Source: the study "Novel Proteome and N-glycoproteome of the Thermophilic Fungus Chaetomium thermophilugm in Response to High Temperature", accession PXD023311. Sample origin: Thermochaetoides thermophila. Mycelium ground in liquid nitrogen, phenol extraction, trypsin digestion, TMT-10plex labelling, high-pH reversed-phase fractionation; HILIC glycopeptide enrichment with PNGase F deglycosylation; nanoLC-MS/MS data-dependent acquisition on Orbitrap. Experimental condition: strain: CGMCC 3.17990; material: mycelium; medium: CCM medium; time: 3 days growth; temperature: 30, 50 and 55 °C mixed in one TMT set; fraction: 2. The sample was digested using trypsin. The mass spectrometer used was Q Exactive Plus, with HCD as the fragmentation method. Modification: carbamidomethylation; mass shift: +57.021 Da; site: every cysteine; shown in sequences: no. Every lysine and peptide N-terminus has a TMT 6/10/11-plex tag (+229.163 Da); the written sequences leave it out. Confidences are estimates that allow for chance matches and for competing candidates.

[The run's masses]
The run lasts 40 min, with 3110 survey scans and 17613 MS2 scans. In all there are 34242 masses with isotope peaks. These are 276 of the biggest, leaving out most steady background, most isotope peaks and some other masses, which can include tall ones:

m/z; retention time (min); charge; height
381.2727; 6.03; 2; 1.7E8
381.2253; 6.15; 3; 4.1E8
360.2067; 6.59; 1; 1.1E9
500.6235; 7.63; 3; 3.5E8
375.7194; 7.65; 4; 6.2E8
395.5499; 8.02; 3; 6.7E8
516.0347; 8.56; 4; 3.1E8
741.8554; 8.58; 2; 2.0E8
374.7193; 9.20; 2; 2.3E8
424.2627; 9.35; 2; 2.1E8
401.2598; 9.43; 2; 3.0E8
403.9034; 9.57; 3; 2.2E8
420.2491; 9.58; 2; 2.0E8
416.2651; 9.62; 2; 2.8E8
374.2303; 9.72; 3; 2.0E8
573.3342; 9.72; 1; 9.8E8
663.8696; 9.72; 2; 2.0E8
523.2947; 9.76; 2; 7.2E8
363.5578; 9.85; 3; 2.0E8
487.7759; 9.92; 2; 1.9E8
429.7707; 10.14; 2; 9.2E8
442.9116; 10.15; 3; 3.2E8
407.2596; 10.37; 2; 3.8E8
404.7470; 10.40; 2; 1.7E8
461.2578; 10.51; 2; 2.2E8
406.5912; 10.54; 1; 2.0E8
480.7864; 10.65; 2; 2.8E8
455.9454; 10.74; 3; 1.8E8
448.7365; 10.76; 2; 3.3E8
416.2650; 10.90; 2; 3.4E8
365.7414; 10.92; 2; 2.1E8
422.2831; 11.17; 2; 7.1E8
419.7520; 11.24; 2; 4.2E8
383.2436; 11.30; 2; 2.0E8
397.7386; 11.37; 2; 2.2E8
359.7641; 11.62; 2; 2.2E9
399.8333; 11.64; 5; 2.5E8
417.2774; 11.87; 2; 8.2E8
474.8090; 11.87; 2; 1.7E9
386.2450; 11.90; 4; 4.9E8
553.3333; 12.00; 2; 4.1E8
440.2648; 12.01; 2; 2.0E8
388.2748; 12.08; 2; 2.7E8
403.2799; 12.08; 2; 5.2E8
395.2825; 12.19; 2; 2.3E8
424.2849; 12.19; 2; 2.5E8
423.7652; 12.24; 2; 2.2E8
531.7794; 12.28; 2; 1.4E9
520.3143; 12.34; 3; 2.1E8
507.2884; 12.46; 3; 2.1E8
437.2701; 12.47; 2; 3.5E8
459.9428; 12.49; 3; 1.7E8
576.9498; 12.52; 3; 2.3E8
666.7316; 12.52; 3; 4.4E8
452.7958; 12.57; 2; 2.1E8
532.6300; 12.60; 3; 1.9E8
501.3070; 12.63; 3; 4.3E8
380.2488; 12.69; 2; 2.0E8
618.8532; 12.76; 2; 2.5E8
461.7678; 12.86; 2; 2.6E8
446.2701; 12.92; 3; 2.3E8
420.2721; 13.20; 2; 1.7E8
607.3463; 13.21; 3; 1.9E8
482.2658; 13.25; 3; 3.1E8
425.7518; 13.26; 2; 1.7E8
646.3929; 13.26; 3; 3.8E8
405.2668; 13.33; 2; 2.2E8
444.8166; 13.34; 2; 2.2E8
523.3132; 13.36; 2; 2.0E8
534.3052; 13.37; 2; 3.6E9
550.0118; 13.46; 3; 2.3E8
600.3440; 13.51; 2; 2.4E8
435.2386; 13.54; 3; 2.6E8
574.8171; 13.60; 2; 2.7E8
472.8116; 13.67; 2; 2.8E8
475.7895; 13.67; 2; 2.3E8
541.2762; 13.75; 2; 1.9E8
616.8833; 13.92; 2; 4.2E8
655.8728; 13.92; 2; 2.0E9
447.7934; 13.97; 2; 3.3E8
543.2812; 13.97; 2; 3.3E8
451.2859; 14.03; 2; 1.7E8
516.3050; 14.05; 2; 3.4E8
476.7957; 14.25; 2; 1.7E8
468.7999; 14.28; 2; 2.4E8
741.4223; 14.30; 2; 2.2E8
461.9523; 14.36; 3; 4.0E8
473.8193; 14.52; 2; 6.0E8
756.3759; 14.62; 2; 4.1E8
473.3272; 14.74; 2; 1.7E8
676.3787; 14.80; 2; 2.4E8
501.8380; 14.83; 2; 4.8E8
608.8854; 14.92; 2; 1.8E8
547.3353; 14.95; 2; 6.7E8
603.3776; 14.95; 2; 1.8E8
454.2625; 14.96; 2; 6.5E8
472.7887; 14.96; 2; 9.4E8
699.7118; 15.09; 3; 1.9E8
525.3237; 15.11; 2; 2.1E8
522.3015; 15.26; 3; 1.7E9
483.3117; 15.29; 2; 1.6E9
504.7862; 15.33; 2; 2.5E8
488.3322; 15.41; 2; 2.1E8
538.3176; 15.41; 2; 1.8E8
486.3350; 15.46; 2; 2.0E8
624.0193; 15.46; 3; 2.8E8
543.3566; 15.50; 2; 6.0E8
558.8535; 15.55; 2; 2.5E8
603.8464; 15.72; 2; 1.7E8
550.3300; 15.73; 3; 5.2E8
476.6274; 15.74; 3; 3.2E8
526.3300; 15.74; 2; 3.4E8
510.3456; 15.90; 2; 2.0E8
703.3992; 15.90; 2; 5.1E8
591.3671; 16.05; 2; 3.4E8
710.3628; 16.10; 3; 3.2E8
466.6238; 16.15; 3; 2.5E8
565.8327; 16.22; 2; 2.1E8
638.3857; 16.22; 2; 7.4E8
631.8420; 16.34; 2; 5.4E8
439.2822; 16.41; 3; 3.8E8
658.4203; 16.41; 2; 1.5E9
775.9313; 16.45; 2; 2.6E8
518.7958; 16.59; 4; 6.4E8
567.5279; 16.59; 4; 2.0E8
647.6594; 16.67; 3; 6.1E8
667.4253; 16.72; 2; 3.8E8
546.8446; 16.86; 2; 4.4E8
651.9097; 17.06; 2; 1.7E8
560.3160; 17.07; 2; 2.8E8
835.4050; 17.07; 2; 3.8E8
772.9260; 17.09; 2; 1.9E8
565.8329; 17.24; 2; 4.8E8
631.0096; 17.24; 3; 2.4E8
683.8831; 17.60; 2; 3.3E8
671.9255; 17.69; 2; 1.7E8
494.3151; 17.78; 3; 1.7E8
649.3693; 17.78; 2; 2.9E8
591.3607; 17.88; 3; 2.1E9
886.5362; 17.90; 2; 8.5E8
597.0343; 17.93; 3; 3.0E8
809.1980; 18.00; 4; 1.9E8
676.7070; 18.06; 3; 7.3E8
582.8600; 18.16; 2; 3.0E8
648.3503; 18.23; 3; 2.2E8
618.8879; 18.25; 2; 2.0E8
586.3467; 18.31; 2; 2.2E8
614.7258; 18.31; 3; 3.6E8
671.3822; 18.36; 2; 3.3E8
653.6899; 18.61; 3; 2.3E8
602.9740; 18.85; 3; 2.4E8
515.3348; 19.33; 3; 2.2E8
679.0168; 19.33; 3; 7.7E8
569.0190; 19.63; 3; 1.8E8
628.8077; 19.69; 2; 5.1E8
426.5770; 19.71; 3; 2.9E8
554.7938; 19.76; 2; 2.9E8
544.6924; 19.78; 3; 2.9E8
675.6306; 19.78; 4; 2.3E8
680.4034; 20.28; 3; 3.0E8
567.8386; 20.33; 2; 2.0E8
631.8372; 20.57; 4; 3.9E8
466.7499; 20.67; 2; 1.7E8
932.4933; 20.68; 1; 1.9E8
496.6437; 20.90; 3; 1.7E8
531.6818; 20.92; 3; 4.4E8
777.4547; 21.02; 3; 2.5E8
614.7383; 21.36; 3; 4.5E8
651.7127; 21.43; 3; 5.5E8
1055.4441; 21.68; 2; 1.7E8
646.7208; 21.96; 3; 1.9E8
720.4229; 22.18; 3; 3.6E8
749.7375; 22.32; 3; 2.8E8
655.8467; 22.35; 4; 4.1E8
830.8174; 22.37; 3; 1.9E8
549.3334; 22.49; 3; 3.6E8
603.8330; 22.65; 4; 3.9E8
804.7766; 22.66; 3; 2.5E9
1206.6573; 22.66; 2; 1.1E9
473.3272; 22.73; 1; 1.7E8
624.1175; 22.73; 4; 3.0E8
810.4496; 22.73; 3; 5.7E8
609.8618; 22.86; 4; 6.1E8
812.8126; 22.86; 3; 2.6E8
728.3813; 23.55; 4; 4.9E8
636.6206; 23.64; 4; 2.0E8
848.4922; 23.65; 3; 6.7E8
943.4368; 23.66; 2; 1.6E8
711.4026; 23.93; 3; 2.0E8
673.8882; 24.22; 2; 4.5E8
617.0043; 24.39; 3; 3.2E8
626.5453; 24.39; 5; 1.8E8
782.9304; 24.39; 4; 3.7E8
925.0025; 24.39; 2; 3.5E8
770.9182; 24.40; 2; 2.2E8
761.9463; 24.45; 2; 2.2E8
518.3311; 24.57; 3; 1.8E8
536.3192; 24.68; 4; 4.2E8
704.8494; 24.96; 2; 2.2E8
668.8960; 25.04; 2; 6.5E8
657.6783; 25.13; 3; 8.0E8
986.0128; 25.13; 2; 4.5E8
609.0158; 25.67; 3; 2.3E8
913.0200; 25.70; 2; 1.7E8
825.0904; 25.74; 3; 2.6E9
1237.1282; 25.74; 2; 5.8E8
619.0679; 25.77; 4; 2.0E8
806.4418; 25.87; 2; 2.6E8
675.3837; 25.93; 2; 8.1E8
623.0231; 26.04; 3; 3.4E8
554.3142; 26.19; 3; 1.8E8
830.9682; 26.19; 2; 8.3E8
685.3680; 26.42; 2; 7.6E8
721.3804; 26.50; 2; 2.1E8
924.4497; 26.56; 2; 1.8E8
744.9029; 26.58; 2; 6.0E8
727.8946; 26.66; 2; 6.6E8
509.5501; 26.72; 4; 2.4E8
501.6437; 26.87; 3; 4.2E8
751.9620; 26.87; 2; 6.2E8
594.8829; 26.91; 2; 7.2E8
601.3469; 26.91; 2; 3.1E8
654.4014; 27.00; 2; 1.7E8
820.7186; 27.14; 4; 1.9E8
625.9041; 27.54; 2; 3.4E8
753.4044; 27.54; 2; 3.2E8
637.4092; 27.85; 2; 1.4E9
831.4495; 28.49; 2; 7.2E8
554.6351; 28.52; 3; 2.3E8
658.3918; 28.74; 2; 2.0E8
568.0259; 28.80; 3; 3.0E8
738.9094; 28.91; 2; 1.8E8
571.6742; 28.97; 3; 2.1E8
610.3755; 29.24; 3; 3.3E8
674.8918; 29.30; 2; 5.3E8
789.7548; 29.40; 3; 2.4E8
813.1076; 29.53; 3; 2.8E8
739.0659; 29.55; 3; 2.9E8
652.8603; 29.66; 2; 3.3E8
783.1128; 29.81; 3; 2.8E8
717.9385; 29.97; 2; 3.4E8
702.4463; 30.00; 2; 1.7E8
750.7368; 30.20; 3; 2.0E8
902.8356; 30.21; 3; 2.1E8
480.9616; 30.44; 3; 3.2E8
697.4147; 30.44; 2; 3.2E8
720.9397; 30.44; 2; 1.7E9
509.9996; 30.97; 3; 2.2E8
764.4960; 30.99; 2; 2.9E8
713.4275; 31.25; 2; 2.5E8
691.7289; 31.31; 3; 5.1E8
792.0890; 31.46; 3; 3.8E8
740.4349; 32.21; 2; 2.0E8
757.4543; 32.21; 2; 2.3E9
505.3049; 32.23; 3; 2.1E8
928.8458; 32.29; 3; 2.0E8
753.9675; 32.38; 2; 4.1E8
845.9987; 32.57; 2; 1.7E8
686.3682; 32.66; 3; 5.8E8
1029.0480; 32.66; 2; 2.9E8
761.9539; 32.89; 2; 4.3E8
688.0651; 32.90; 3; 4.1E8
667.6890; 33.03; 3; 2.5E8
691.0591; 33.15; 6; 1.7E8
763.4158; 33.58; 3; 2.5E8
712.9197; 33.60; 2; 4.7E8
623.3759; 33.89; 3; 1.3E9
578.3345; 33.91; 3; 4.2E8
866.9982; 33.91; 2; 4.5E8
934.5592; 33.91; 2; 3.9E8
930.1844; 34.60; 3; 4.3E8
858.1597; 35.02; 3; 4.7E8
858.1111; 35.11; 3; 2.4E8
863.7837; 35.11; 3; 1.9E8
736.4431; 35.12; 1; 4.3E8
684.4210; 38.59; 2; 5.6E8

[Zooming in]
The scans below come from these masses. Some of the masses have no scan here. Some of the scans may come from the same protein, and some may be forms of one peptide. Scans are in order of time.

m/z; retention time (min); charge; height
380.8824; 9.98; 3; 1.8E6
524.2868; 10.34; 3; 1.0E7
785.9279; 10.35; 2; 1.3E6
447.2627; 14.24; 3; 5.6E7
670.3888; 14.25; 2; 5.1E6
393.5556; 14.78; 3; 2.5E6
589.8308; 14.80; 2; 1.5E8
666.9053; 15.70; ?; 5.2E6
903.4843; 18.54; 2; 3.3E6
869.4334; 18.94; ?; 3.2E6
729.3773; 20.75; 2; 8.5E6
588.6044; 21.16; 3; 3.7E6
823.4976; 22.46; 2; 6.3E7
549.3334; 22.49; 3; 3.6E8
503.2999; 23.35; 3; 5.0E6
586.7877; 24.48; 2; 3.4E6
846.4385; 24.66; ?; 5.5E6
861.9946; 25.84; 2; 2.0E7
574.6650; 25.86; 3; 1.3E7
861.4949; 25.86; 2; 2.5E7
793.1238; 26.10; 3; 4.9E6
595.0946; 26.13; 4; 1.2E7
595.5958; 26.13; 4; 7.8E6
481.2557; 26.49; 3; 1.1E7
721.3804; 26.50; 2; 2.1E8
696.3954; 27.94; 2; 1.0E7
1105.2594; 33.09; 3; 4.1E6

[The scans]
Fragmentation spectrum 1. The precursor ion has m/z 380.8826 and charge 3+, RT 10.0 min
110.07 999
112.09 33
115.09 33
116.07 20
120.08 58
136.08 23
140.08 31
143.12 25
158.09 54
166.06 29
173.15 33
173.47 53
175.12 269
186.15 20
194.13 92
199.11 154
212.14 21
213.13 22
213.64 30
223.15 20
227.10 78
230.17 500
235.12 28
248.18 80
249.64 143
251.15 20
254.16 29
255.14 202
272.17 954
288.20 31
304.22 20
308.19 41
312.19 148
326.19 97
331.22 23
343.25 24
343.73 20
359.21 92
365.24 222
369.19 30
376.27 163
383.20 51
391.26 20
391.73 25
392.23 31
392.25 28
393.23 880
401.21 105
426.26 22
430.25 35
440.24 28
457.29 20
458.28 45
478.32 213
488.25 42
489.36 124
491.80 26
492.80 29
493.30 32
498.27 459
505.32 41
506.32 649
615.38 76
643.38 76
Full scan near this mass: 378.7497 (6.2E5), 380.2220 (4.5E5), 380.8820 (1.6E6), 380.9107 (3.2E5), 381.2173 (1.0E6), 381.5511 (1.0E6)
Assigned peaks:
- Imm-H, 110.07
- Imm-R-NH3, 112.09
- Imm-Y, 136.08
- y1-NH3, 158.09
- y1, 175.12
- internal PE-CO, 199.11
- internal LH-CO, 223.15
- internal PE, 227.10
- intact tag, 230.17
- internal HP, 235.12
- y4++, 249.64
- internal LH, 251.15
- y2-H2O, 254.16
- y2-NH3, 255.14
- y2, 272.17
- a1, 365.24
- y3-H2O, 383.20
- b1, 393.23
- y3, 401.21
- a2, 478.32
- y4, 498.27
- b2, 506.32
- a3, 615.38
- b3, 643.38
Best hit: YLHPEPR
Posterior probability: 0.99
Source protein: Uncharacterized protein (CTHT_0020240, G0S3A0, Chaetomium thermophilum)

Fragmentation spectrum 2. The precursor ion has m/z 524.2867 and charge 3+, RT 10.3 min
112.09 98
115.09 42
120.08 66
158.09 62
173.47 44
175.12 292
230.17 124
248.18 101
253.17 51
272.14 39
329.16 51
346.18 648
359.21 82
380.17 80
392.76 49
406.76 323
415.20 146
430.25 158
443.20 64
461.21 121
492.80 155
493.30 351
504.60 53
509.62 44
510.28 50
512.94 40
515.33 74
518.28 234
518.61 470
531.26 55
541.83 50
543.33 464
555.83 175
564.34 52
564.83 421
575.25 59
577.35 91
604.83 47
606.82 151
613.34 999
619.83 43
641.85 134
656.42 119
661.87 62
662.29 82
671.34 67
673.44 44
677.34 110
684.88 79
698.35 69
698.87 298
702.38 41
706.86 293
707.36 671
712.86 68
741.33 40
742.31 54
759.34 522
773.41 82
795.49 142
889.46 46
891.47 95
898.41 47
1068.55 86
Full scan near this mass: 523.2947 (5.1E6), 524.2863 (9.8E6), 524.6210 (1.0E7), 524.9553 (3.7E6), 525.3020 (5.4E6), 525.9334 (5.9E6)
Assigned peaks:
- Imm-R-NH3, 112.09
- y1-NH3, 158.09
- y1, 175.12
- intact tag, 230.17
- y2-NH3, 272.14
- y3-NH3, 329.16
- y3, 346.18
- b1, 359.21
- y7++, 380.17
- b5++, 406.76
- b2, 430.25
- y4-H2O, 443.20
- y4, 461.21
- a3, 515.33
- prec-H2O+++, 518.28
- prec-NH3+++, 518.61
- b3, 543.33
- b8++, 555.83
- y5, 575.25
- b9-NH3++, 604.83
- y11++, 606.82
- b9++, 613.34
- b10++, 641.85
- b4, 656.42
- y6, 662.29
- b11++, 698.87
- y7-H2O, 741.33
- y7-NH3, 742.31
- y7, 759.34
- b5-NH3, 795.49
- y8-NH3, 898.41
Best hit: EAIIRPSNN(+0.98)GNR
Posterior probability: 0.99
Source protein: Uncharacterized protein (CTHT_0019620, G0S346, Chaetomium thermophilum)

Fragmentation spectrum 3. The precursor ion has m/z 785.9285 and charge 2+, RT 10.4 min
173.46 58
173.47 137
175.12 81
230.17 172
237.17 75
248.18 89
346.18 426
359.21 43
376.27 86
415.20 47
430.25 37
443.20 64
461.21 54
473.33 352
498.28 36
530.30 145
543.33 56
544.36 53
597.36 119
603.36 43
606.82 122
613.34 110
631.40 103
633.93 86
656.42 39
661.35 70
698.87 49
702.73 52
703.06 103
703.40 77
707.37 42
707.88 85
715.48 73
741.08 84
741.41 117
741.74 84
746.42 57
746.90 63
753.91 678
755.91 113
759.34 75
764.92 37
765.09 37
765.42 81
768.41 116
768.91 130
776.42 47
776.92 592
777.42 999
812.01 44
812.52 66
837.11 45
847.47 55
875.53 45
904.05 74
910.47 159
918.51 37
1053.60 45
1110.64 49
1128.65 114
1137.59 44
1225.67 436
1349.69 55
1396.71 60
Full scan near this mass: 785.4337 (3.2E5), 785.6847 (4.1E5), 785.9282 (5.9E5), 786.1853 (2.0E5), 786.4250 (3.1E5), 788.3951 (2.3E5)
Same neutral mass as scan 2, at another charge and at about the same time. Shared peaks include that scan's b4, b9++, b11++, y1, y3, y4, y7 and y11++.
Assigned peaks:
- y1, 175.12
- intact tag, 230.17
- y3, 346.18
- b1, 359.21
- b2, 430.25
- y4-H2O, 443.20
- y4, 461.21
- b3, 543.33
- y11++, 606.82
- b9++, 613.34
- b4, 656.42
- b11++, 698.87
- y7, 759.34
- prec-H2O++, 776.92
- prec-NH3++, 777.42
- b5, 812.52
- b8, 1110.64
- b9, 1225.67
Best hit: EAIIRPSNN(+0.98)GNR
Posterior probability: 0.99
Source protein: Uncharacterized protein (CTHT_0019620, G0S346, Chaetomium thermophilum)

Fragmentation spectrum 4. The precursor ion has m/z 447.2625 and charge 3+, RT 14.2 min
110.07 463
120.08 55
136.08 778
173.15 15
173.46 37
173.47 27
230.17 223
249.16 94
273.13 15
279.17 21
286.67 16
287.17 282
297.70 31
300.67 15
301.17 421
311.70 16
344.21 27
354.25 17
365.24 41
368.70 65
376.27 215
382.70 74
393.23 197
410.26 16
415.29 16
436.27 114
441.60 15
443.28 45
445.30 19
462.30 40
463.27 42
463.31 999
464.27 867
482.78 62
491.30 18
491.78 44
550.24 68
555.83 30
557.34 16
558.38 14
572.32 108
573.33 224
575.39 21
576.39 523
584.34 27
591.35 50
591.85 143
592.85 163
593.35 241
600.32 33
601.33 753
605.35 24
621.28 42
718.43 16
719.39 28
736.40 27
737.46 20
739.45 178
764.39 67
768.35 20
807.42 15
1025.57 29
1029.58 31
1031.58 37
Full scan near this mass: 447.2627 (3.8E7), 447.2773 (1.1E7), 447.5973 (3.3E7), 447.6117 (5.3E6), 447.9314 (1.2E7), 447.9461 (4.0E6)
Assigned peaks:
- Imm-H, 110.07
- Imm-Y, 136.08
- intact tag, 230.17
- b3++, 301.17
- a1, 365.24
- y1, 376.27
- b4++, 382.70
- b1, 393.23
- a2, 436.27
- y2-H2O, 445.30
- y2, 463.31
- b2, 464.27
- y3-H2O, 558.38
- a3, 573.33
- y3, 576.39
- b3, 601.33
- a4, 736.40
- y4, 739.45
- b4, 764.39
Best hit: YAHYISK
Posterior probability: 0.99
Source protein: Dipeptidyl peptidase 3 (CTHT_0009590, G0S0D1, Chaetomium thermophilum)

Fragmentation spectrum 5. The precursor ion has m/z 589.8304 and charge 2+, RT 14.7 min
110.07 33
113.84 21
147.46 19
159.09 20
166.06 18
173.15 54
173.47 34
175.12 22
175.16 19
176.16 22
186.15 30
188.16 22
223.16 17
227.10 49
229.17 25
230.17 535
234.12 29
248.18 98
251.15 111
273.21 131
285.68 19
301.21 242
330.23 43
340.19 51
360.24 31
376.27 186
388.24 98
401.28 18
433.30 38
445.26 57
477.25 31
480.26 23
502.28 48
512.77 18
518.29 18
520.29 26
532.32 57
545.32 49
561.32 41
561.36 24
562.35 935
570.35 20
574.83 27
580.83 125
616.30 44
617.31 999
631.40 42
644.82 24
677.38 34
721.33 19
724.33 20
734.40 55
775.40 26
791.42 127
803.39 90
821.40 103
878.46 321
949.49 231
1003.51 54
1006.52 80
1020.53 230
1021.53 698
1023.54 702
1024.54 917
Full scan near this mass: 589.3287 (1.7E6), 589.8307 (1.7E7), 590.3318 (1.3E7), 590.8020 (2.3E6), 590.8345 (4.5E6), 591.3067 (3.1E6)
Assigned peaks:
- Imm-W, 159.09
- intact tag, 230.17
- a1, 273.21
- b1, 301.21
- a2, 360.24
- y1, 376.27
- b2, 388.24
- b3, 445.26
- b4, 502.28
- y2-NH3, 545.32
- y2, 562.35
- prec-H2O++, 580.83
- b5, 617.31
- y3, 677.38
- y4, 734.40
- a6, 775.40
- y5, 791.42
- b6, 803.39
- y6, 878.46
Best hit: ASGGDWK
Posterior probability: 0.99
Source protein: Dipeptidyl peptidase 3 (CTHT_0009590, G0S0D1, Chaetomium thermophilum)

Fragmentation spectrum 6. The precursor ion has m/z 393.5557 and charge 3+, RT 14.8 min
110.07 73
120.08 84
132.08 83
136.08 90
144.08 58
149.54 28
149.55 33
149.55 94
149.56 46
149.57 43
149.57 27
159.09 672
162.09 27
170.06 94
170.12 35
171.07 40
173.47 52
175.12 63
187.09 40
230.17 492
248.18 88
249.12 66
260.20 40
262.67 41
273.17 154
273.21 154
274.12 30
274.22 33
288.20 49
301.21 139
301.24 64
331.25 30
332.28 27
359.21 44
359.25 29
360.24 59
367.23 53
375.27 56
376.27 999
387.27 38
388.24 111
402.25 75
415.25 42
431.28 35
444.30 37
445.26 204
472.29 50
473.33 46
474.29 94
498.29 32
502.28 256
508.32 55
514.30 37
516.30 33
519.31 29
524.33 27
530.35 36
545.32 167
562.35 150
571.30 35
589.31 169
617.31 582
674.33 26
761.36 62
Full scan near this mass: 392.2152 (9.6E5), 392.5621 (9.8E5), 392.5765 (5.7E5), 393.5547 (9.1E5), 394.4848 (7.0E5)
Same neutral mass as scan 5, in a different charge state and at about the same time. The peaks in common include scan 5's b1, b2, b3, b4, b5, y1 and y2.
Assigned peaks:
- Imm-W, 159.09
- intact tag, 230.17
- y2-NH3++, 273.17
- a1, 273.21
- b1, 301.21
- y1-NH3, 359.25
- a2, 360.24
- y1, 376.27
- b2, 388.24
- b3, 445.26
- a4, 474.29
- b4, 502.28
- y2-NH3, 545.32
- y2, 562.35
- a5, 589.31
- b5, 617.31
Best hit: ASGGDWK
Posterior probability: 0.98
Source protein: Dipeptidyl peptidase 3 (CTHT_0009590, G0S0D1, Chaetomium thermophilum)

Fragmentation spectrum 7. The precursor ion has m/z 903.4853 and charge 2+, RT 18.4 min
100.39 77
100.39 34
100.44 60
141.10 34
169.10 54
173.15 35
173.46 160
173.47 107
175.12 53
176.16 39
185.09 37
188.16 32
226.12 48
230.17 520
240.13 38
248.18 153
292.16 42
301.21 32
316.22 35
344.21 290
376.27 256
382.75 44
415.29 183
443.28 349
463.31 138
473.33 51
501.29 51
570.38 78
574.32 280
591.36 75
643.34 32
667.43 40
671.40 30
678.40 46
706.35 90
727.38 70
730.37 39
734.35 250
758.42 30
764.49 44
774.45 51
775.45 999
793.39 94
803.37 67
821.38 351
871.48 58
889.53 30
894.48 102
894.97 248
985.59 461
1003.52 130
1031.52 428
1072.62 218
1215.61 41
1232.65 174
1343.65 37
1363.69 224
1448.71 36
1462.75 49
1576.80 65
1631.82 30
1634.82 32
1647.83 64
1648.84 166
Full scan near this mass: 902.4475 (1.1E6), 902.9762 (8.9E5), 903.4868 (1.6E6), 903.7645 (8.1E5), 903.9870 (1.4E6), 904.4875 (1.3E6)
Assigned peaks:
- internal SP, 185.09
- intact tag, 230.17
- a1, 316.22
- b1, 344.21
- y1, 376.27
- a2, 415.29
- b2, 443.28
- y2, 463.31
- b3, 574.32
- y3, 591.36
- y4, 678.40
- a4, 706.35
- b4, 734.35
- y5-NH3, 758.42
- y5, 775.45
- a5, 793.39
- b5-H2O, 803.37
- b5, 821.38
- prec-H2O++, 894.48
- prec-NH3++, 894.97
- y7, 985.59
- a7, 1003.52
- b7, 1031.52
- y8, 1072.62
- b9, 1215.61
- y9, 1232.65
- b10, 1343.65
- y10, 1363.69
- y11, 1462.75
Best hit: NVMCSPLPSQSK
Posterior probability: 0.99
Source protein: Sulfite reductase [NADPH] subunit beta (CTHT_0039450, G0S4A2, Chaetomium thermophilum)

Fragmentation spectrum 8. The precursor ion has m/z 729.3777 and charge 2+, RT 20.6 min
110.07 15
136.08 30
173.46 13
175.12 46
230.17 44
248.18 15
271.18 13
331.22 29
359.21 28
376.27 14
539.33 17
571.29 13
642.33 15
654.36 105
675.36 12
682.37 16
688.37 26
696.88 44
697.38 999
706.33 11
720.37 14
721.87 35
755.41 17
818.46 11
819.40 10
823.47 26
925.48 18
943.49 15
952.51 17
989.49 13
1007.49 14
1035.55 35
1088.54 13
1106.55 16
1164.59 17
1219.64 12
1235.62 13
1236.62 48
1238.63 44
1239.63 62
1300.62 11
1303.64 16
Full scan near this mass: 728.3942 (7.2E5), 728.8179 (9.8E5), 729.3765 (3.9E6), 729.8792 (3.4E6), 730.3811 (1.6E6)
Assigned peaks:
- Imm-Y, 136.08
- y1, 175.12
- intact tag, 230.17
- y2-NH3, 271.18
- a1, 331.22
- b1, 359.21
- b3-CH4SO, 571.29
- b4-CH4SO, 642.33
- prec-CH4SO++, 697.38
- b4, 706.33
- prec-H2O++, 720.37
- b5-CH4SO, 755.41
- y7, 823.47
- b7-CH4SO, 943.49
- y8, 952.51
- b7-H2O, 989.49
- b7, 1007.49
- y9-CH4SO, 1035.55
- b8-CH4SO, 1106.55
- b9-CH4SO, 1219.64
Best hit: EM(+15.99)EAITSYIR
Posterior probability: 0.90
Source protein: Dipeptidyl peptidase 3 (CTHT_0009590, G0S0D1, Chaetomium thermophilum)

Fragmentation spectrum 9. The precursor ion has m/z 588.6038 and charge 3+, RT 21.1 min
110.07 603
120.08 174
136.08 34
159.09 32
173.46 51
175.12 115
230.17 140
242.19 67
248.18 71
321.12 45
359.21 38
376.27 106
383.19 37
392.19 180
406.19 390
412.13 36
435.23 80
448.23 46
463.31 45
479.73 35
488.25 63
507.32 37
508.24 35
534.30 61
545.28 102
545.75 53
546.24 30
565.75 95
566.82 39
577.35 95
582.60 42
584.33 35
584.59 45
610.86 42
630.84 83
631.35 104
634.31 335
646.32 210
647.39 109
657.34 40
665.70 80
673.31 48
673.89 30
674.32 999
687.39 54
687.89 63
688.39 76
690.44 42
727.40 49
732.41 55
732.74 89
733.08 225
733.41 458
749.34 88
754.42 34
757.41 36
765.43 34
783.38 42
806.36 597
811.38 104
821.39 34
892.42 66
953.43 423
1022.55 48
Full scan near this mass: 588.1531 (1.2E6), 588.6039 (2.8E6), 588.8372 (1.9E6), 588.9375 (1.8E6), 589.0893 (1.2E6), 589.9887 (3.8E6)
Assigned peaks:
- Imm-H, 110.07
- Imm-F, 120.08
- Imm-W, 159.09
- y1, 175.12
- intact tag, 230.17
- b1, 359.21
- b5++, 406.19
- y3, 448.23
- b6++, 479.73
- b2, 488.25
- b7++, 508.24
- b3, 545.28
- y8++, 545.75
- b8++, 565.75
- prec-H2O+++, 582.60
- y4, 634.31
- a4, 646.32
- b4, 674.32
- y5, 749.34
- a5, 783.38
- y6, 806.36
- b5, 811.38
- y7, 953.43
Best hit: EEGEHFGDWCIR
Posterior probability: 0.99
Source protein: Sulfite reductase [NADPH] subunit beta (CTHT_0039450, G0S4A2, Chaetomium thermophilum)

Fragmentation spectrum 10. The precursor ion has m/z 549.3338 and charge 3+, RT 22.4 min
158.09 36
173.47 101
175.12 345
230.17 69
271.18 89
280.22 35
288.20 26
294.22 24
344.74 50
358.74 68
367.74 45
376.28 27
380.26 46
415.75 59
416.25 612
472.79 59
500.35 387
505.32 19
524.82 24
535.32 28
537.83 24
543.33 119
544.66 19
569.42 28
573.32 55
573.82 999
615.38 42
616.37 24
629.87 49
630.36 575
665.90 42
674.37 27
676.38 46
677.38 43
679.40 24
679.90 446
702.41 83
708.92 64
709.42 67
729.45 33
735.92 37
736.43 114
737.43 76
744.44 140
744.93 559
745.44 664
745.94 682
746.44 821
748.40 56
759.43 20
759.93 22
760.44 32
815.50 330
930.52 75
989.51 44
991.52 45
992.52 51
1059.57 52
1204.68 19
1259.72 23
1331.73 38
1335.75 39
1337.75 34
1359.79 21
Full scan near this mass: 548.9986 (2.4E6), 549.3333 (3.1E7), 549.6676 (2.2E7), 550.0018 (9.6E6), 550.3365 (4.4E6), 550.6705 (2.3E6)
Assigned peaks:
- y1-NH3, 158.09
- y1, 175.12
- intact tag, 230.17
- y2-NH3, 271.18
- y2, 288.20
- b1++, 294.22
- b2++, 358.74
- b3++, 416.25
- b4++, 472.79
- y4, 500.35
- prec-H2O+++, 543.33
- b6++, 573.82
- y5, 615.38
- b7++, 630.36
- b8++, 679.90
- y6, 702.41
- b9++, 736.43
- y7, 815.50
- y8, 930.52
- y9, 1059.57
- b7, 1259.72
Best hit: KEDLSDLVIR
Posterior probability: 0.99
Source protein: Dipeptidyl peptidase 3 (CTHT_0009590, G0S0D1, Chaetomium thermophilum)

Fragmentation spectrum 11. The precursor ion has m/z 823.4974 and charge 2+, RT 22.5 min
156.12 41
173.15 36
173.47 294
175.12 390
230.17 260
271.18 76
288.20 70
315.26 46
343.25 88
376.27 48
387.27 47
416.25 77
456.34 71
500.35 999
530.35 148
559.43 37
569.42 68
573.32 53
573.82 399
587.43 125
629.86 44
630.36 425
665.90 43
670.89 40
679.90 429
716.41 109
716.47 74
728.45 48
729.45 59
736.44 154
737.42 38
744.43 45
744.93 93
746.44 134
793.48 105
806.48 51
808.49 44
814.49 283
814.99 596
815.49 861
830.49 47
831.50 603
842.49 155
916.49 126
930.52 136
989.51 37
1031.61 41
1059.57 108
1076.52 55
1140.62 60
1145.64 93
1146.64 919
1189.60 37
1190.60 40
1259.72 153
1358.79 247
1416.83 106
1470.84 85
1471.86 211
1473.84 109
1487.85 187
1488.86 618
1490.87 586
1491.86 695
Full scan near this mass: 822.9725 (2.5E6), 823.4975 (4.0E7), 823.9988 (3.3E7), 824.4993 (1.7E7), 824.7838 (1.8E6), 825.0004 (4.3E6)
The same neutral mass as scan 10, at another charge and at about the same time. Shared peaks include scan 10's b8++, b9++, y1, y2, y4, y7, y8 and y9.
Assigned peaks:
- y1, 175.12
- intact tag, 230.17
- y2-NH3, 271.18
- y2, 288.20
- y3, 387.27
- y4, 500.35
- a1, 559.43
- b6++, 573.82
- b1, 587.43
- b7++, 630.36
- b8-H2O++, 670.89
- b8++, 679.90
- b2, 716.47
- b9++, 736.44
- prec-H2O++, 814.49
- prec-NH3++, 814.99
- y7, 815.49
- b3, 831.50
- y8, 930.52
- b5, 1031.61
- y9, 1059.57
- b6, 1146.64
- b7, 1259.72
- b8, 1358.79
- b9, 1471.86
Best hit: KEDLSDLVIR
Posterior probability: 0.99
Source protein: Dipeptidyl peptidase 3 (CTHT_0009590, G0S0D1, Chaetomium thermophilum)

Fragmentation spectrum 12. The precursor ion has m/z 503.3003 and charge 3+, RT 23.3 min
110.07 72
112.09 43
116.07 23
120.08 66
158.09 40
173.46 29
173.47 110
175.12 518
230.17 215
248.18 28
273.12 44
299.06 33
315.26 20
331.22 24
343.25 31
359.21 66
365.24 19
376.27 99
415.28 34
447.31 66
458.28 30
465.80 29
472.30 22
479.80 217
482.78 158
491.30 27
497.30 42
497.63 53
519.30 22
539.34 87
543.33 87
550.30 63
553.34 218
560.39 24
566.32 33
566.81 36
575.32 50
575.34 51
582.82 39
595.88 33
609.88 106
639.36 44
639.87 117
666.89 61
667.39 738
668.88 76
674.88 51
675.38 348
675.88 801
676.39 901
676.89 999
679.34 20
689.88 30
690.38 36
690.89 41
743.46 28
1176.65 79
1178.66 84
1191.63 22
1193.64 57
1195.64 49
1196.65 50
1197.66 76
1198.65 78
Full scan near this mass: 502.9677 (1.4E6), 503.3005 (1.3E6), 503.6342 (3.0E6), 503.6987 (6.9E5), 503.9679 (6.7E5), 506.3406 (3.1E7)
Assigned peaks:
- Imm-R-NH3, 112.09
- Imm-F, 120.08
- y1-NH3, 158.09
- y1, 175.12
- intact tag, 230.17
- y2-NH3, 273.12
- a1, 331.22
- b1, 359.21
- b3++, 415.28
- b2, 472.30
- b4++, 479.80
- prec-H2O+++, 497.30
- prec-H2O+++ iso1, 497.63
- y4, 550.30
- b5++, 553.34
- y7++, 575.34
- b6++, 609.88
- b7++, 667.39
- y5, 679.34
Best hit: ELKEFLDR
Posterior probability: 0.99
Source protein: Sulfite reductase [NADPH] subunit beta (CTHT_0039450, G0S4A2, Chaetomium thermophilum)

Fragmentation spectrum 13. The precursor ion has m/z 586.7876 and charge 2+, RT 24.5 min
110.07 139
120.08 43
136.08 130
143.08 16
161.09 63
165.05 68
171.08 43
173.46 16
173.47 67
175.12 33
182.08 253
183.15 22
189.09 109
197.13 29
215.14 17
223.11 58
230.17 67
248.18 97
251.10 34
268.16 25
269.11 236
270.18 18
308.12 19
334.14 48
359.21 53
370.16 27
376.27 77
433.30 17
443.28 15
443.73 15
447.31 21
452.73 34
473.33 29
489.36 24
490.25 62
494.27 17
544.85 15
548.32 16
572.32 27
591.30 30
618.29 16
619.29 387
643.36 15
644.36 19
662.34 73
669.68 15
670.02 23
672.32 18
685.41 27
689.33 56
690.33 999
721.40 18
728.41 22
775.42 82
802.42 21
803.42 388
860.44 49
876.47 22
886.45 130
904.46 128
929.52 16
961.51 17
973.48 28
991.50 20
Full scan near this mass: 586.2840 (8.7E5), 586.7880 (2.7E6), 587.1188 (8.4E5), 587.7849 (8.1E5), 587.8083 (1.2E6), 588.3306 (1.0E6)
Assigned peaks:
- Imm-Y, 136.08
- internal TS-CO, 161.09
- internal TS-H2O, 171.08
- y1, 182.08
- internal TS, 189.09
- internal IT-H2O, 197.13
- internal IT, 215.14
- intact tag, 230.17
- y2-H2O, 251.10
- y2, 269.11
- b1, 359.21
- y3, 370.16
- b2, 490.25
- a3, 591.30
- b3, 619.29
- a4, 662.34
- b4-H2O, 672.32
- b4, 690.33
- a5, 775.42
- b5, 803.42
- a6, 876.47
- b6-H2O, 886.45
- b6, 904.46
- b7-H2O, 973.48
- b7, 991.50
Best hit: EMEAITSY
Posterior probability: 0.99
Source protein: Dipeptidyl peptidase 3 (CTHT_0009590, G0S0D1, Chaetomium thermophilum)

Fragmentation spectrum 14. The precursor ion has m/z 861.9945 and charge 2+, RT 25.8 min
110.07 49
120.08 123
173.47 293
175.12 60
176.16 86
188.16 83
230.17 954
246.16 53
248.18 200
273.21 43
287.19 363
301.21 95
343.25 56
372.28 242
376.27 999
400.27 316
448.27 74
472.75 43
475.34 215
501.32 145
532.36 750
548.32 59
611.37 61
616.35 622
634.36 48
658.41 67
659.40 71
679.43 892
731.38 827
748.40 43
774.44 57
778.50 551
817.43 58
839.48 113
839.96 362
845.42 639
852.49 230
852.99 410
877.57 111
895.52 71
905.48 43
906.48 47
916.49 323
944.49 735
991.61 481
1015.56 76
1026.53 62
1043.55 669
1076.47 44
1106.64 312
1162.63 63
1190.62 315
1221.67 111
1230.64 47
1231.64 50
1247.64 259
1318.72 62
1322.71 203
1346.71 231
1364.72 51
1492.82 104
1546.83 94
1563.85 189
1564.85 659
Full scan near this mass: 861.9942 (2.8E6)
Assigned peaks:
- Imm-F, 120.08
- intact tag, 230.17
- b1, 287.19
- a2, 372.28
- y1, 376.27
- b2, 400.27
- y2, 475.34
- b3, 501.32
- y3, 532.36
- b4, 616.35
- y4, 679.43
- b5, 731.38
- y5, 778.50
- a6, 817.43
- b6, 845.42
- prec-H2O++, 852.49
- prec-NH3++, 852.99
- y6, 877.57
- a7, 916.49
- b7, 944.49
- y7, 991.61
- a8, 1015.56
- b8-NH3, 1026.53
- b8, 1043.55
- y8, 1106.64
- a9, 1162.63
- b9, 1190.62
- y9, 1221.67
- b10, 1247.64
- a11, 1318.72
- y10, 1322.71
- b11, 1346.71
Best hit: GITDDNVVFGVK selected as M+1
Posterior probability: 0.99
Source protein: Uncharacterized protein (CTHT_0019620, G0S346, Chaetomium thermophilum)

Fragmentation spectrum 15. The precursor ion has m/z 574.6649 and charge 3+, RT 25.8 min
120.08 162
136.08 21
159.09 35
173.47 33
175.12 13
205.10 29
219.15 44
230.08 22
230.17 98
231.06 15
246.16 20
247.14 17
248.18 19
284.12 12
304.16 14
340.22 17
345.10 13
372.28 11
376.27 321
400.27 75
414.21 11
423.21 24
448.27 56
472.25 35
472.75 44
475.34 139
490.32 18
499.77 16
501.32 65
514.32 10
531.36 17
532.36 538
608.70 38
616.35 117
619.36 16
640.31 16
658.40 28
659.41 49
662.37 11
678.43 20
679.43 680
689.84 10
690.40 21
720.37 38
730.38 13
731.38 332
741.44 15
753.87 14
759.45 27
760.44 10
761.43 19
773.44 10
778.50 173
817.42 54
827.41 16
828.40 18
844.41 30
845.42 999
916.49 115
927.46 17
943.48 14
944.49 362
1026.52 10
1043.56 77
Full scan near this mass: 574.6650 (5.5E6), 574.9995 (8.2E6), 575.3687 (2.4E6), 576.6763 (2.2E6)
Assigned peaks:
- Imm-F, 120.08
- internal FG, 205.10
- internal VF-CO, 219.15
- internal DN, 230.08
- intact tag, 230.17
- internal DD, 231.06
- internal VF, 247.14
- internal VFG, 304.16
- y4++, 340.22
- internal DDN, 345.10
- a2, 372.28
- y1, 376.27
- b2, 400.27
- y2, 475.34
- b3, 501.32
- y3, 532.36
- b4, 616.35
- y4, 679.43
- b5, 731.38
- y5, 778.50
- a6, 817.42
- b6-H2O, 827.41
- b6-NH3, 828.40
- b6, 845.42
- a7, 916.49
- b7-NH3, 927.46
- b7, 944.49
- b8-NH3, 1026.52
- b8, 1043.56
Best hit: GITDDNVVFGVK
Posterior probability: 0.99
Source protein: Uncharacterized protein (CTHT_0019620, G0S346, Chaetomium thermophilum)

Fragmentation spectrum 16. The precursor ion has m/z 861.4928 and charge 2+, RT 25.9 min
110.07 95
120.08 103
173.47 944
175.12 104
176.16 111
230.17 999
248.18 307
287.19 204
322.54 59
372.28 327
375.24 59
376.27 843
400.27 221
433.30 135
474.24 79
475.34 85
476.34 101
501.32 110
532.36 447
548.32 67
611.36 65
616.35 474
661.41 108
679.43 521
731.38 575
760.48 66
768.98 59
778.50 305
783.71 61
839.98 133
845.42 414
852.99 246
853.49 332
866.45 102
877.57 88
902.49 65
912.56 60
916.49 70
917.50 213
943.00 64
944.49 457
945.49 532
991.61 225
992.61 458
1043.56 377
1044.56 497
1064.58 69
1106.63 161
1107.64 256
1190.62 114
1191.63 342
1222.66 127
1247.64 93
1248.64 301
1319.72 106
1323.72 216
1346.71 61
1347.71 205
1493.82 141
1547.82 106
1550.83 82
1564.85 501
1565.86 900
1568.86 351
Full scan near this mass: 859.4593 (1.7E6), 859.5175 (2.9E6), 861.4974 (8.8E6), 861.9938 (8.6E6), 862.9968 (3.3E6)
The same neutral mass as scan 15, at another charge and at about the same time. Shared peaks include that scan's b6, b7, b8, y1, y2, y3, y4 and y5.
Assigned peaks:
- Imm-F, 120.08
- intact tag, 230.17
- b1, 287.19
- a2, 372.28
- y1, 376.27
- b2, 400.27
- y2, 475.34
- b3, 501.32
- y3, 532.36
- b4, 616.35
- y4, 679.43
- b5, 731.38
- y5, 778.50
- b6, 845.42
- y6, 877.57
- a7, 916.49
- b7, 944.49
- b7 iso1, 945.49
- y7, 991.61
- b8, 1043.56
- y8, 1106.63
- b9, 1190.62
- b10, 1247.64
- b11, 1346.71
Best hit: GITDDNVVFGVK
Posterior probability: 0.99
Source protein: Uncharacterized protein (CTHT_0019620, G0S346, Chaetomium thermophilum)

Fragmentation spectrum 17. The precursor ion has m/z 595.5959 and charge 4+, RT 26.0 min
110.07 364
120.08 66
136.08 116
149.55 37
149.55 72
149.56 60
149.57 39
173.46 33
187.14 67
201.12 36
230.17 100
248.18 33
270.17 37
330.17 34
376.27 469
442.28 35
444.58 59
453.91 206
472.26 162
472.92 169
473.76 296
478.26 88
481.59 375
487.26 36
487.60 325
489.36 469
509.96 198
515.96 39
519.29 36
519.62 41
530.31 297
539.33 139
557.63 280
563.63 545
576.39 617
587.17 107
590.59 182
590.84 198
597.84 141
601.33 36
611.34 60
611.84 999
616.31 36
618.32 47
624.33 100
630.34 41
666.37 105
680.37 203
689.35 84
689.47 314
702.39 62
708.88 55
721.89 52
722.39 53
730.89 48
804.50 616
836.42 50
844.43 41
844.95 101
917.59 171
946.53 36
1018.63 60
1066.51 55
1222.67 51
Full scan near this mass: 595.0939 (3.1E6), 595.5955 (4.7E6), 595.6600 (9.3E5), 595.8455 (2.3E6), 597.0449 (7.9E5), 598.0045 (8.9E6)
Assigned peaks:
- Imm-H, 110.07
- Imm-Y, 136.08
- internal LS, 201.12
- intact tag, 230.17
- internal TID, 330.17
- y1, 376.27
- b7+++, 453.91
- b4++, 473.76
- b8+++, 487.60
- y2, 489.36
- b5++, 530.31
- b10+++, 563.63
- y3, 576.39
- prec-H2O++++, 590.59
- prec-NH3++++, 590.84
- b11+++, 601.33
- b6++, 611.84
- b12+++, 630.34
- b7++, 680.37
- y4, 689.47
- b8-H2O++, 721.89
- b8-H2O++ iso1, 722.39
- b8++, 730.89
- y5, 804.50
- b10++, 844.95
- y6, 917.59
- b4, 946.53
- y7, 1018.63
- b6, 1222.67
Best hit: DKEDLYHTIDLSLK selected as M+2
Posterior probability: 0.99
Source protein: J domain-containing protein (CTHT_0065710, G0SGB3, Chaetomium thermophilum)

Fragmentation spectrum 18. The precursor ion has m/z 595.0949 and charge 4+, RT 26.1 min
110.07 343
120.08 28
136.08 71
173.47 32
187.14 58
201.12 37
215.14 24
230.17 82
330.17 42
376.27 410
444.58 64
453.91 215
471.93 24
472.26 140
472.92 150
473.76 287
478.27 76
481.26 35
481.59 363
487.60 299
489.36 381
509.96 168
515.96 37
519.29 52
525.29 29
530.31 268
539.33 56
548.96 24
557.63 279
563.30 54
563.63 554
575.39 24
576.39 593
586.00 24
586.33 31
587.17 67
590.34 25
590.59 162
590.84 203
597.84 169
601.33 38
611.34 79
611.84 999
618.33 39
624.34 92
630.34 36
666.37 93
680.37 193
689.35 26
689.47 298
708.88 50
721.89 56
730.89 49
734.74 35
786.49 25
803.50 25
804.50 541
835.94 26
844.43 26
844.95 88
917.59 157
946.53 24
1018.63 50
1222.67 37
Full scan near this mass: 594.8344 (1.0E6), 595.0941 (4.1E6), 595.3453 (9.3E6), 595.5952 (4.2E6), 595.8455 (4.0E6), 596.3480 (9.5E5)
Assigned peaks:
- Imm-H, 110.07
- Imm-Y, 136.08
- internal TI-CO, 187.14
- internal LS, 201.12
- internal TI, 215.14
- intact tag, 230.17
- internal TID, 330.17
- y1, 376.27
- b7+++, 453.91
- b4++, 473.76
- b8+++, 487.60
- y2, 489.36
- b9+++, 525.29
- b5++, 530.31
- b10+++, 563.63
- y3, 576.39
- prec-H2O++++, 590.59
- prec-NH3++++, 590.84
- b11+++, 601.33
- b6++, 611.84
- b12+++, 630.34
- b7++, 680.37
- y4, 689.47
- b8-H2O++, 721.89
- b8++, 730.89
- y5-H2O, 786.49
- a3, 803.50
- y5, 804.50
- b10-H2O++, 835.94
- b10++, 844.95
- y6, 917.59
- b4, 946.53
- y7, 1018.63
- b6, 1222.67
Best hit: DKEDLYHTIDLSLK
Posterior probability: 0.99
Source protein: J domain-containing protein (CTHT_0065710, G0SGB3, Chaetomium thermophilum)

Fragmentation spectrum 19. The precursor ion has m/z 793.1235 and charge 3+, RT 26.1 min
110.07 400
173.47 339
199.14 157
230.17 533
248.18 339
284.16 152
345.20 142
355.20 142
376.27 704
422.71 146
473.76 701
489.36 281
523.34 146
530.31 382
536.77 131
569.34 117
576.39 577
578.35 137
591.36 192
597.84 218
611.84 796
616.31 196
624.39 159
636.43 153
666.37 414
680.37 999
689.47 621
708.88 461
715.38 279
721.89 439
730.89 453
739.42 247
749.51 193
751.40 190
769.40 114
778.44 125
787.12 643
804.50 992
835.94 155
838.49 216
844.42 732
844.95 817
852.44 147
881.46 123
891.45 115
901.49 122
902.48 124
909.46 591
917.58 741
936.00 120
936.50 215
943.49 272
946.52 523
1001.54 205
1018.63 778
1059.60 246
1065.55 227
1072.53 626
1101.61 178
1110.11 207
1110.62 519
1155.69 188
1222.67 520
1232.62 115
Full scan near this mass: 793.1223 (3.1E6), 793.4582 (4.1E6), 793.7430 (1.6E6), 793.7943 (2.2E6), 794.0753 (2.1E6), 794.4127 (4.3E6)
Same neutral mass as scan 18, in a different charge state and at about the same time. The peaks in common include scan 18's b10++, y1, y2, y3, y4, y5, y6 and y7.
Assigned peaks:
- Imm-H, 110.07
- intact tag, 230.17
- b1, 345.20
- y1, 376.27
- b4++, 473.76
- y2, 489.36
- b5++, 530.31
- y8-H2O++, 569.34
- y3, 576.39
- y8++, 578.35
- b6++, 611.84
- b7++, 680.37
- y4, 689.47
- b8-H2O++, 721.89
- b8++, 730.89
- prec-H2O+++, 787.12
- y5, 804.50
- b10-H2O++, 835.94
- b10++, 844.95
- b11++, 901.49
- y6, 917.58
- b12-H2O++, 936.00
- b12-H2O++ iso1, 936.50
- b4, 946.52
- b13++, 1001.54
- y7, 1018.63
- b5, 1059.60
- y8, 1155.69
- b6, 1222.67
Best hit: DKEDLYHTIDLSLK
Posterior probability: 0.99
Source protein: J domain-containing protein (CTHT_0065710, G0SGB3, Chaetomium thermophilum)

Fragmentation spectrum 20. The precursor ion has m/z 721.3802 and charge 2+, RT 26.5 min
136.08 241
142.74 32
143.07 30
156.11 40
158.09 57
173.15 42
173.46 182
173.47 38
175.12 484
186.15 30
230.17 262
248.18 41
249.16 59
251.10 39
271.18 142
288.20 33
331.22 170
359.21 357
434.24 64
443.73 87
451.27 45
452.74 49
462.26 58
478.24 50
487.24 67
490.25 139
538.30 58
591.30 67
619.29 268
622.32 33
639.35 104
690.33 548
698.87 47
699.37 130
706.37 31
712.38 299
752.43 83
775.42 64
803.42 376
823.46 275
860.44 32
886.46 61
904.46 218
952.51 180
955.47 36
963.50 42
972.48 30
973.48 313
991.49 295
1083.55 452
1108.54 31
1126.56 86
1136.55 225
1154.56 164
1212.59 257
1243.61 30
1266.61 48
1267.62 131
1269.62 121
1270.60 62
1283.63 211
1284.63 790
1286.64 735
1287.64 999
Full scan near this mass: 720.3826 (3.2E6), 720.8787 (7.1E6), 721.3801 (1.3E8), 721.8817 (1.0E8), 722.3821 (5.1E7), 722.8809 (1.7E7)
Compared with scan 8, the neutral mass is about 16.00 Da lighter. Shared peaks include scan 8's b1, y1, y7 and y8. Shifted by that mass: that scan's b4 to 690.33, b7 to 991.49.
Assigned peaks:
- Imm-Y, 136.08
- y1-NH3, 158.09
- y1, 175.12
- intact tag, 230.17
- internal SY, 251.10
- y2-NH3, 271.18
- y2, 288.20
- a1, 331.22
- b1, 359.21
- y3-NH3, 434.24
- y3, 451.27
- a2, 462.26
- b2, 490.25
- y4, 538.30
- a3, 591.30
- b3, 619.29
- y5-NH3, 622.32
- y5, 639.35
- b4, 690.33
- prec-H2O++, 712.38
- y6, 752.43
- a5, 775.42
- b5, 803.42
- y7, 823.46
- b6-H2O, 886.46
- b6, 904.46
- y8, 952.51
- a7, 963.50
- b7-H2O, 973.48
- b7, 991.49
- y9, 1083.55
- a8, 1126.56
- b8-H2O, 1136.55
- b8, 1154.56
Best hit: EMEAITSYIR
Posterior probability: 0.99
Source protein: Dipeptidyl peptidase 3 (CTHT_0009590, G0S0D1, Chaetomium thermophilum)

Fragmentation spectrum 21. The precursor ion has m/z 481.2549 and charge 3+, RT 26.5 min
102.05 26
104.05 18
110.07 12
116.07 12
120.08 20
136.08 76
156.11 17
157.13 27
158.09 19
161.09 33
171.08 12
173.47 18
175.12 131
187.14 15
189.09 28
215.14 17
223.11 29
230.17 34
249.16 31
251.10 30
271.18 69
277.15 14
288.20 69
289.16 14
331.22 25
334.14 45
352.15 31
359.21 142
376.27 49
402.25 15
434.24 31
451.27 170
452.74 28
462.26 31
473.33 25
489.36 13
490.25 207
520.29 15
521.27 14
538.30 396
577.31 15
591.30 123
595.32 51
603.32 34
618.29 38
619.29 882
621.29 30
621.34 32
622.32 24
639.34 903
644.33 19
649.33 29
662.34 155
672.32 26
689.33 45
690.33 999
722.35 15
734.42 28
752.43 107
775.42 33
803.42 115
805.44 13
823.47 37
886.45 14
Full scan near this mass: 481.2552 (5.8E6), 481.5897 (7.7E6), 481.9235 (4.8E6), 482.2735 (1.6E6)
Same neutral mass as scan 20, in a different charge state and at about the same time. Recurring here: that scan's b5, y1, y2, y3, y4, y5, y6 and y7.
Assigned peaks:
- Imm-E, 102.05
- Imm-M, 104.05
- Imm-Y, 136.08
- y1-NH3, 158.09
- internal TS-CO, 161.09
- internal TS-H2O, 171.08
- y1, 175.12
- internal IT-CO, 187.14
- internal TS, 189.09
- internal IT, 215.14
- internal SY-CO, 223.11
- intact tag, 230.17
- internal YI-CO, 249.16
- internal SY, 251.10
- y2-NH3, 271.18
- internal YI, 277.15
- y2, 288.20
- a1, 331.22
- internal TSY-H2O, 334.14
- internal TSY, 352.15
- b1, 359.21
- y3-NH3, 434.24
- y3, 451.27
- a2, 462.26
- b2, 490.25
- y4-H2O, 520.29
- y4-NH3, 521.27
- y4, 538.30
- a3, 591.30
- b3, 619.29
- y5-H2O, 621.34
- y5-NH3, 622.32
- y5, 639.34
- a4, 662.34
- b4-H2O, 672.32
- b4, 690.33
- y6-H2O, 734.42
- y6, 752.43
- a5, 775.42
- b5, 803.42
- y7, 823.47
- b6-H2O, 886.45
Best hit: EMEAITSYIR
Posterior probability: 0.99
Source protein: Dipeptidyl peptidase 3 (CTHT_0009590, G0S0D1, Chaetomium thermophilum)

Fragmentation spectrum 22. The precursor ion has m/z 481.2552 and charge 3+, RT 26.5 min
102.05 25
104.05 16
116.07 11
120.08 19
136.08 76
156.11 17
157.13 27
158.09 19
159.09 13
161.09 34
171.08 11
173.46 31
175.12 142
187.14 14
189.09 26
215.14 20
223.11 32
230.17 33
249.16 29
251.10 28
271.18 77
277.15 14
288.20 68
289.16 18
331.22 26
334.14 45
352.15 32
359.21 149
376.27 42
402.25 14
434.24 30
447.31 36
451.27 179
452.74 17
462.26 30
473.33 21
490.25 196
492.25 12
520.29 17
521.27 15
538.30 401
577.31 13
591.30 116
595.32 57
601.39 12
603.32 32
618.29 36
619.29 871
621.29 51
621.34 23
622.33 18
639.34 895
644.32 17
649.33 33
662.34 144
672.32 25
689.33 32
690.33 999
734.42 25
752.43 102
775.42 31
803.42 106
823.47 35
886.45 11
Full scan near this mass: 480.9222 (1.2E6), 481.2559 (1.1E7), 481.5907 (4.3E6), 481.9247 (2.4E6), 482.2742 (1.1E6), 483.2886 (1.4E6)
The same precursor as scan 21 and at about the same time. The peaks in common include scan 21's b5, y1, y2, y3, y4, y5, y6 and y7.
Assigned peaks:
- Imm-E, 102.05
- Imm-M, 104.05
- Imm-Y, 136.08
- y1-NH3, 158.09
- internal TS-CO, 161.09
- internal TS-H2O, 171.08
- y1, 175.12
- internal IT-CO, 187.14
- internal TS, 189.09
- internal IT, 215.14
- internal SY-CO, 223.11
- intact tag, 230.17
- internal YI-CO, 249.16
- internal SY, 251.10
- y2-NH3, 271.18
- internal YI, 277.15
- y2, 288.20
- a1, 331.22
- internal TSY-H2O, 334.14
- internal TSY, 352.15
- b1, 359.21
- y3-NH3, 434.24
- y3, 451.27
- a2, 462.26
- b2, 490.25
- y4-H2O, 520.29
- y4-NH3, 521.27
- y4, 538.30
- a3, 591.30
- b3, 619.29
- y5-H2O, 621.34
- y5, 639.34
- a4, 662.34
- b4-H2O, 672.32
- b4, 690.33
- y6-H2O, 734.42
- y6, 752.43
- a5, 775.42
- b5, 803.42
- y7, 823.47
- b6-H2O, 886.45
Best hit: EMEAITSYIR
Posterior probability: 0.99
Source protein: Dipeptidyl peptidase 3 (CTHT_0009590, G0S0D1, Chaetomium thermophilum)

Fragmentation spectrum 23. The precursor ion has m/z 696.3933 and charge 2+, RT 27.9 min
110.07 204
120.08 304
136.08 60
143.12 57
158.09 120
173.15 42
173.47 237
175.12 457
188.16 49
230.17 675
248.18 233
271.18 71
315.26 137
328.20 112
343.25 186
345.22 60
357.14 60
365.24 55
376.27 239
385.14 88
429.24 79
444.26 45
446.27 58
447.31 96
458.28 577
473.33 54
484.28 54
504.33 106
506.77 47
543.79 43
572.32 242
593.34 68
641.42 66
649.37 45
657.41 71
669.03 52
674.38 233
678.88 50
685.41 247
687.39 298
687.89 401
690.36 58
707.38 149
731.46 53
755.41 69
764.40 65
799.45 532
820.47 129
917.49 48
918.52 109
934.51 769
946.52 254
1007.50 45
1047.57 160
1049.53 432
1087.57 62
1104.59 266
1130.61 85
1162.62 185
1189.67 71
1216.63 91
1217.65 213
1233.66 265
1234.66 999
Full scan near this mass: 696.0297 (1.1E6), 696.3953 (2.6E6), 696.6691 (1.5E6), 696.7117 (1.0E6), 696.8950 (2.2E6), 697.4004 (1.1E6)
Assigned peaks:
- Imm-F, 120.08
- y1-NH3, 158.09
- y1, 175.12
- intact tag, 230.17
- y2-NH3, 271.18
- a1, 315.26
- y3-NH3, 328.20
- b1, 343.25
- y3, 345.22
- y4-NH3, 429.24
- y4, 446.27
- b2, 458.28
- b3, 572.32
- y5, 593.34
- a4, 657.41
- b4, 685.41
- prec-H2O++, 687.39
- prec-NH3++, 687.89
- y6-NH3, 690.36
- y6, 707.38
- b5, 799.45
- y7, 820.47
- y8-NH3, 917.49
- a6, 918.52
- y8, 934.51
- b6, 946.52
- b7, 1047.57
- y9, 1049.53
- b8-NH3, 1087.57
- b8, 1104.59
Best hit: LDNLNFTGLR
Posterior probability: 0.99
Source protein: Sulfite reductase [NADPH] subunit beta (CTHT_0039450, G0S4A2, Chaetomium thermophilum)

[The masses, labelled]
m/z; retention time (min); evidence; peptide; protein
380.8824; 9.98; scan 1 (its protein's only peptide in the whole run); YLHPEPR; Uncharacterized protein (G0S3A0) (rests on one peptide)
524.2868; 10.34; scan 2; EAIIRPSNN(+0.98)GNR; Uncharacterized protein (G0S346)
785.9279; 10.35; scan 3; EAIIRPSNN(+0.98)GNR; Uncharacterized protein (G0S346)
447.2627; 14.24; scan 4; YAHYISK; Dipeptidyl peptidase 3 (G0S0D1)
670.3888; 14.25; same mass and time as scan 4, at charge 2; YAHYISK; Dipeptidyl peptidase 3 (G0S0D1)
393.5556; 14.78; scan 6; ASGGDWK; Dipeptidyl peptidase 3 (G0S0D1)
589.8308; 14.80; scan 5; ASGGDWK; Dipeptidyl peptidase 3 (G0S0D1)
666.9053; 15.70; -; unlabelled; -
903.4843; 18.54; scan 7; NVMCSPLPSQSK; Sulfite reductase [NADPH] subunit beta (G0S4A2)
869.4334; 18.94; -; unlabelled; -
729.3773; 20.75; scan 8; EM(+15.99)EAITSYIR; Dipeptidyl peptidase 3 (G0S0D1)
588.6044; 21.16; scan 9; EEGEHFGDWCIR; Sulfite reductase [NADPH] subunit beta (G0S4A2)
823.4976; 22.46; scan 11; KEDLSDLVIR; Dipeptidyl peptidase 3 (G0S0D1)
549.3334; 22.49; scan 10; KEDLSDLVIR; Dipeptidyl peptidase 3 (G0S0D1)
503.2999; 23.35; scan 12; ELKEFLDR; Sulfite reductase [NADPH] subunit beta (G0S4A2)
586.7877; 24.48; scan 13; EMEAITSY; Dipeptidyl peptidase 3 (G0S0D1)
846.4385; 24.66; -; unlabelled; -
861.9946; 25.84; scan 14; GITDDNVVFGVK selected as M+1; Uncharacterized protein (G0S346)
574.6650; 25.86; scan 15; GITDDNVVFGVK; Uncharacterized protein (G0S346)
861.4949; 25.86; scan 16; GITDDNVVFGVK; Uncharacterized protein (G0S346)
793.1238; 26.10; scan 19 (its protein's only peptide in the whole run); DKEDLYHTIDLSLK; J domain-containing protein (G0SGB3) (rests on one peptide)
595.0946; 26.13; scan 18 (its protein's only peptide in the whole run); DKEDLYHTIDLSLK; J domain-containing protein (G0SGB3) (rests on one peptide)
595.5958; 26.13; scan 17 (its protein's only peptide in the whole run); DKEDLYHTIDLSLK selected as M+2; J domain-containing protein (G0SGB3) (rests on one peptide)
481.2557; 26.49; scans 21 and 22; EMEAITSYIR; Dipeptidyl peptidase 3 (G0S0D1)
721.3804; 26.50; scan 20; EMEAITSYIR; Dipeptidyl peptidase 3 (G0S0D1)
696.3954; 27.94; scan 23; LDNLNFTGLR; Sulfite reductase [NADPH] subunit beta (G0S4A2)
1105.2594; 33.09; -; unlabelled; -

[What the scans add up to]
- Scans 2, 3, 14, 15 and 16: 2 peptides of Uncharacterized protein (CTHT_0019620, G0S346, Chaetomium thermophilum). These scans cover residues 4-15 and 542-553 of its 569 residues.
- Scans 4, 5, 6, 8, 10, 11, 13, 20, 21 and 22: 5 peptides of Dipeptidyl peptidase 3 (CTHT_0009590, G0S0D1, Chaetomium thermophilum). These scans cover residues 36-42, 72-78, 253-262 and 597-606 of its 717 residues.
- Scans 7, 9, 12 and 23: 4 peptides of Sulfite reductase [NADPH] subunit beta (CTHT_0039450, G0S4A2, Chaetomium thermophilum). These scans cover residues 737-744, 1098-1109, 1373-1382 and 1497-1508 of its 1532 residues.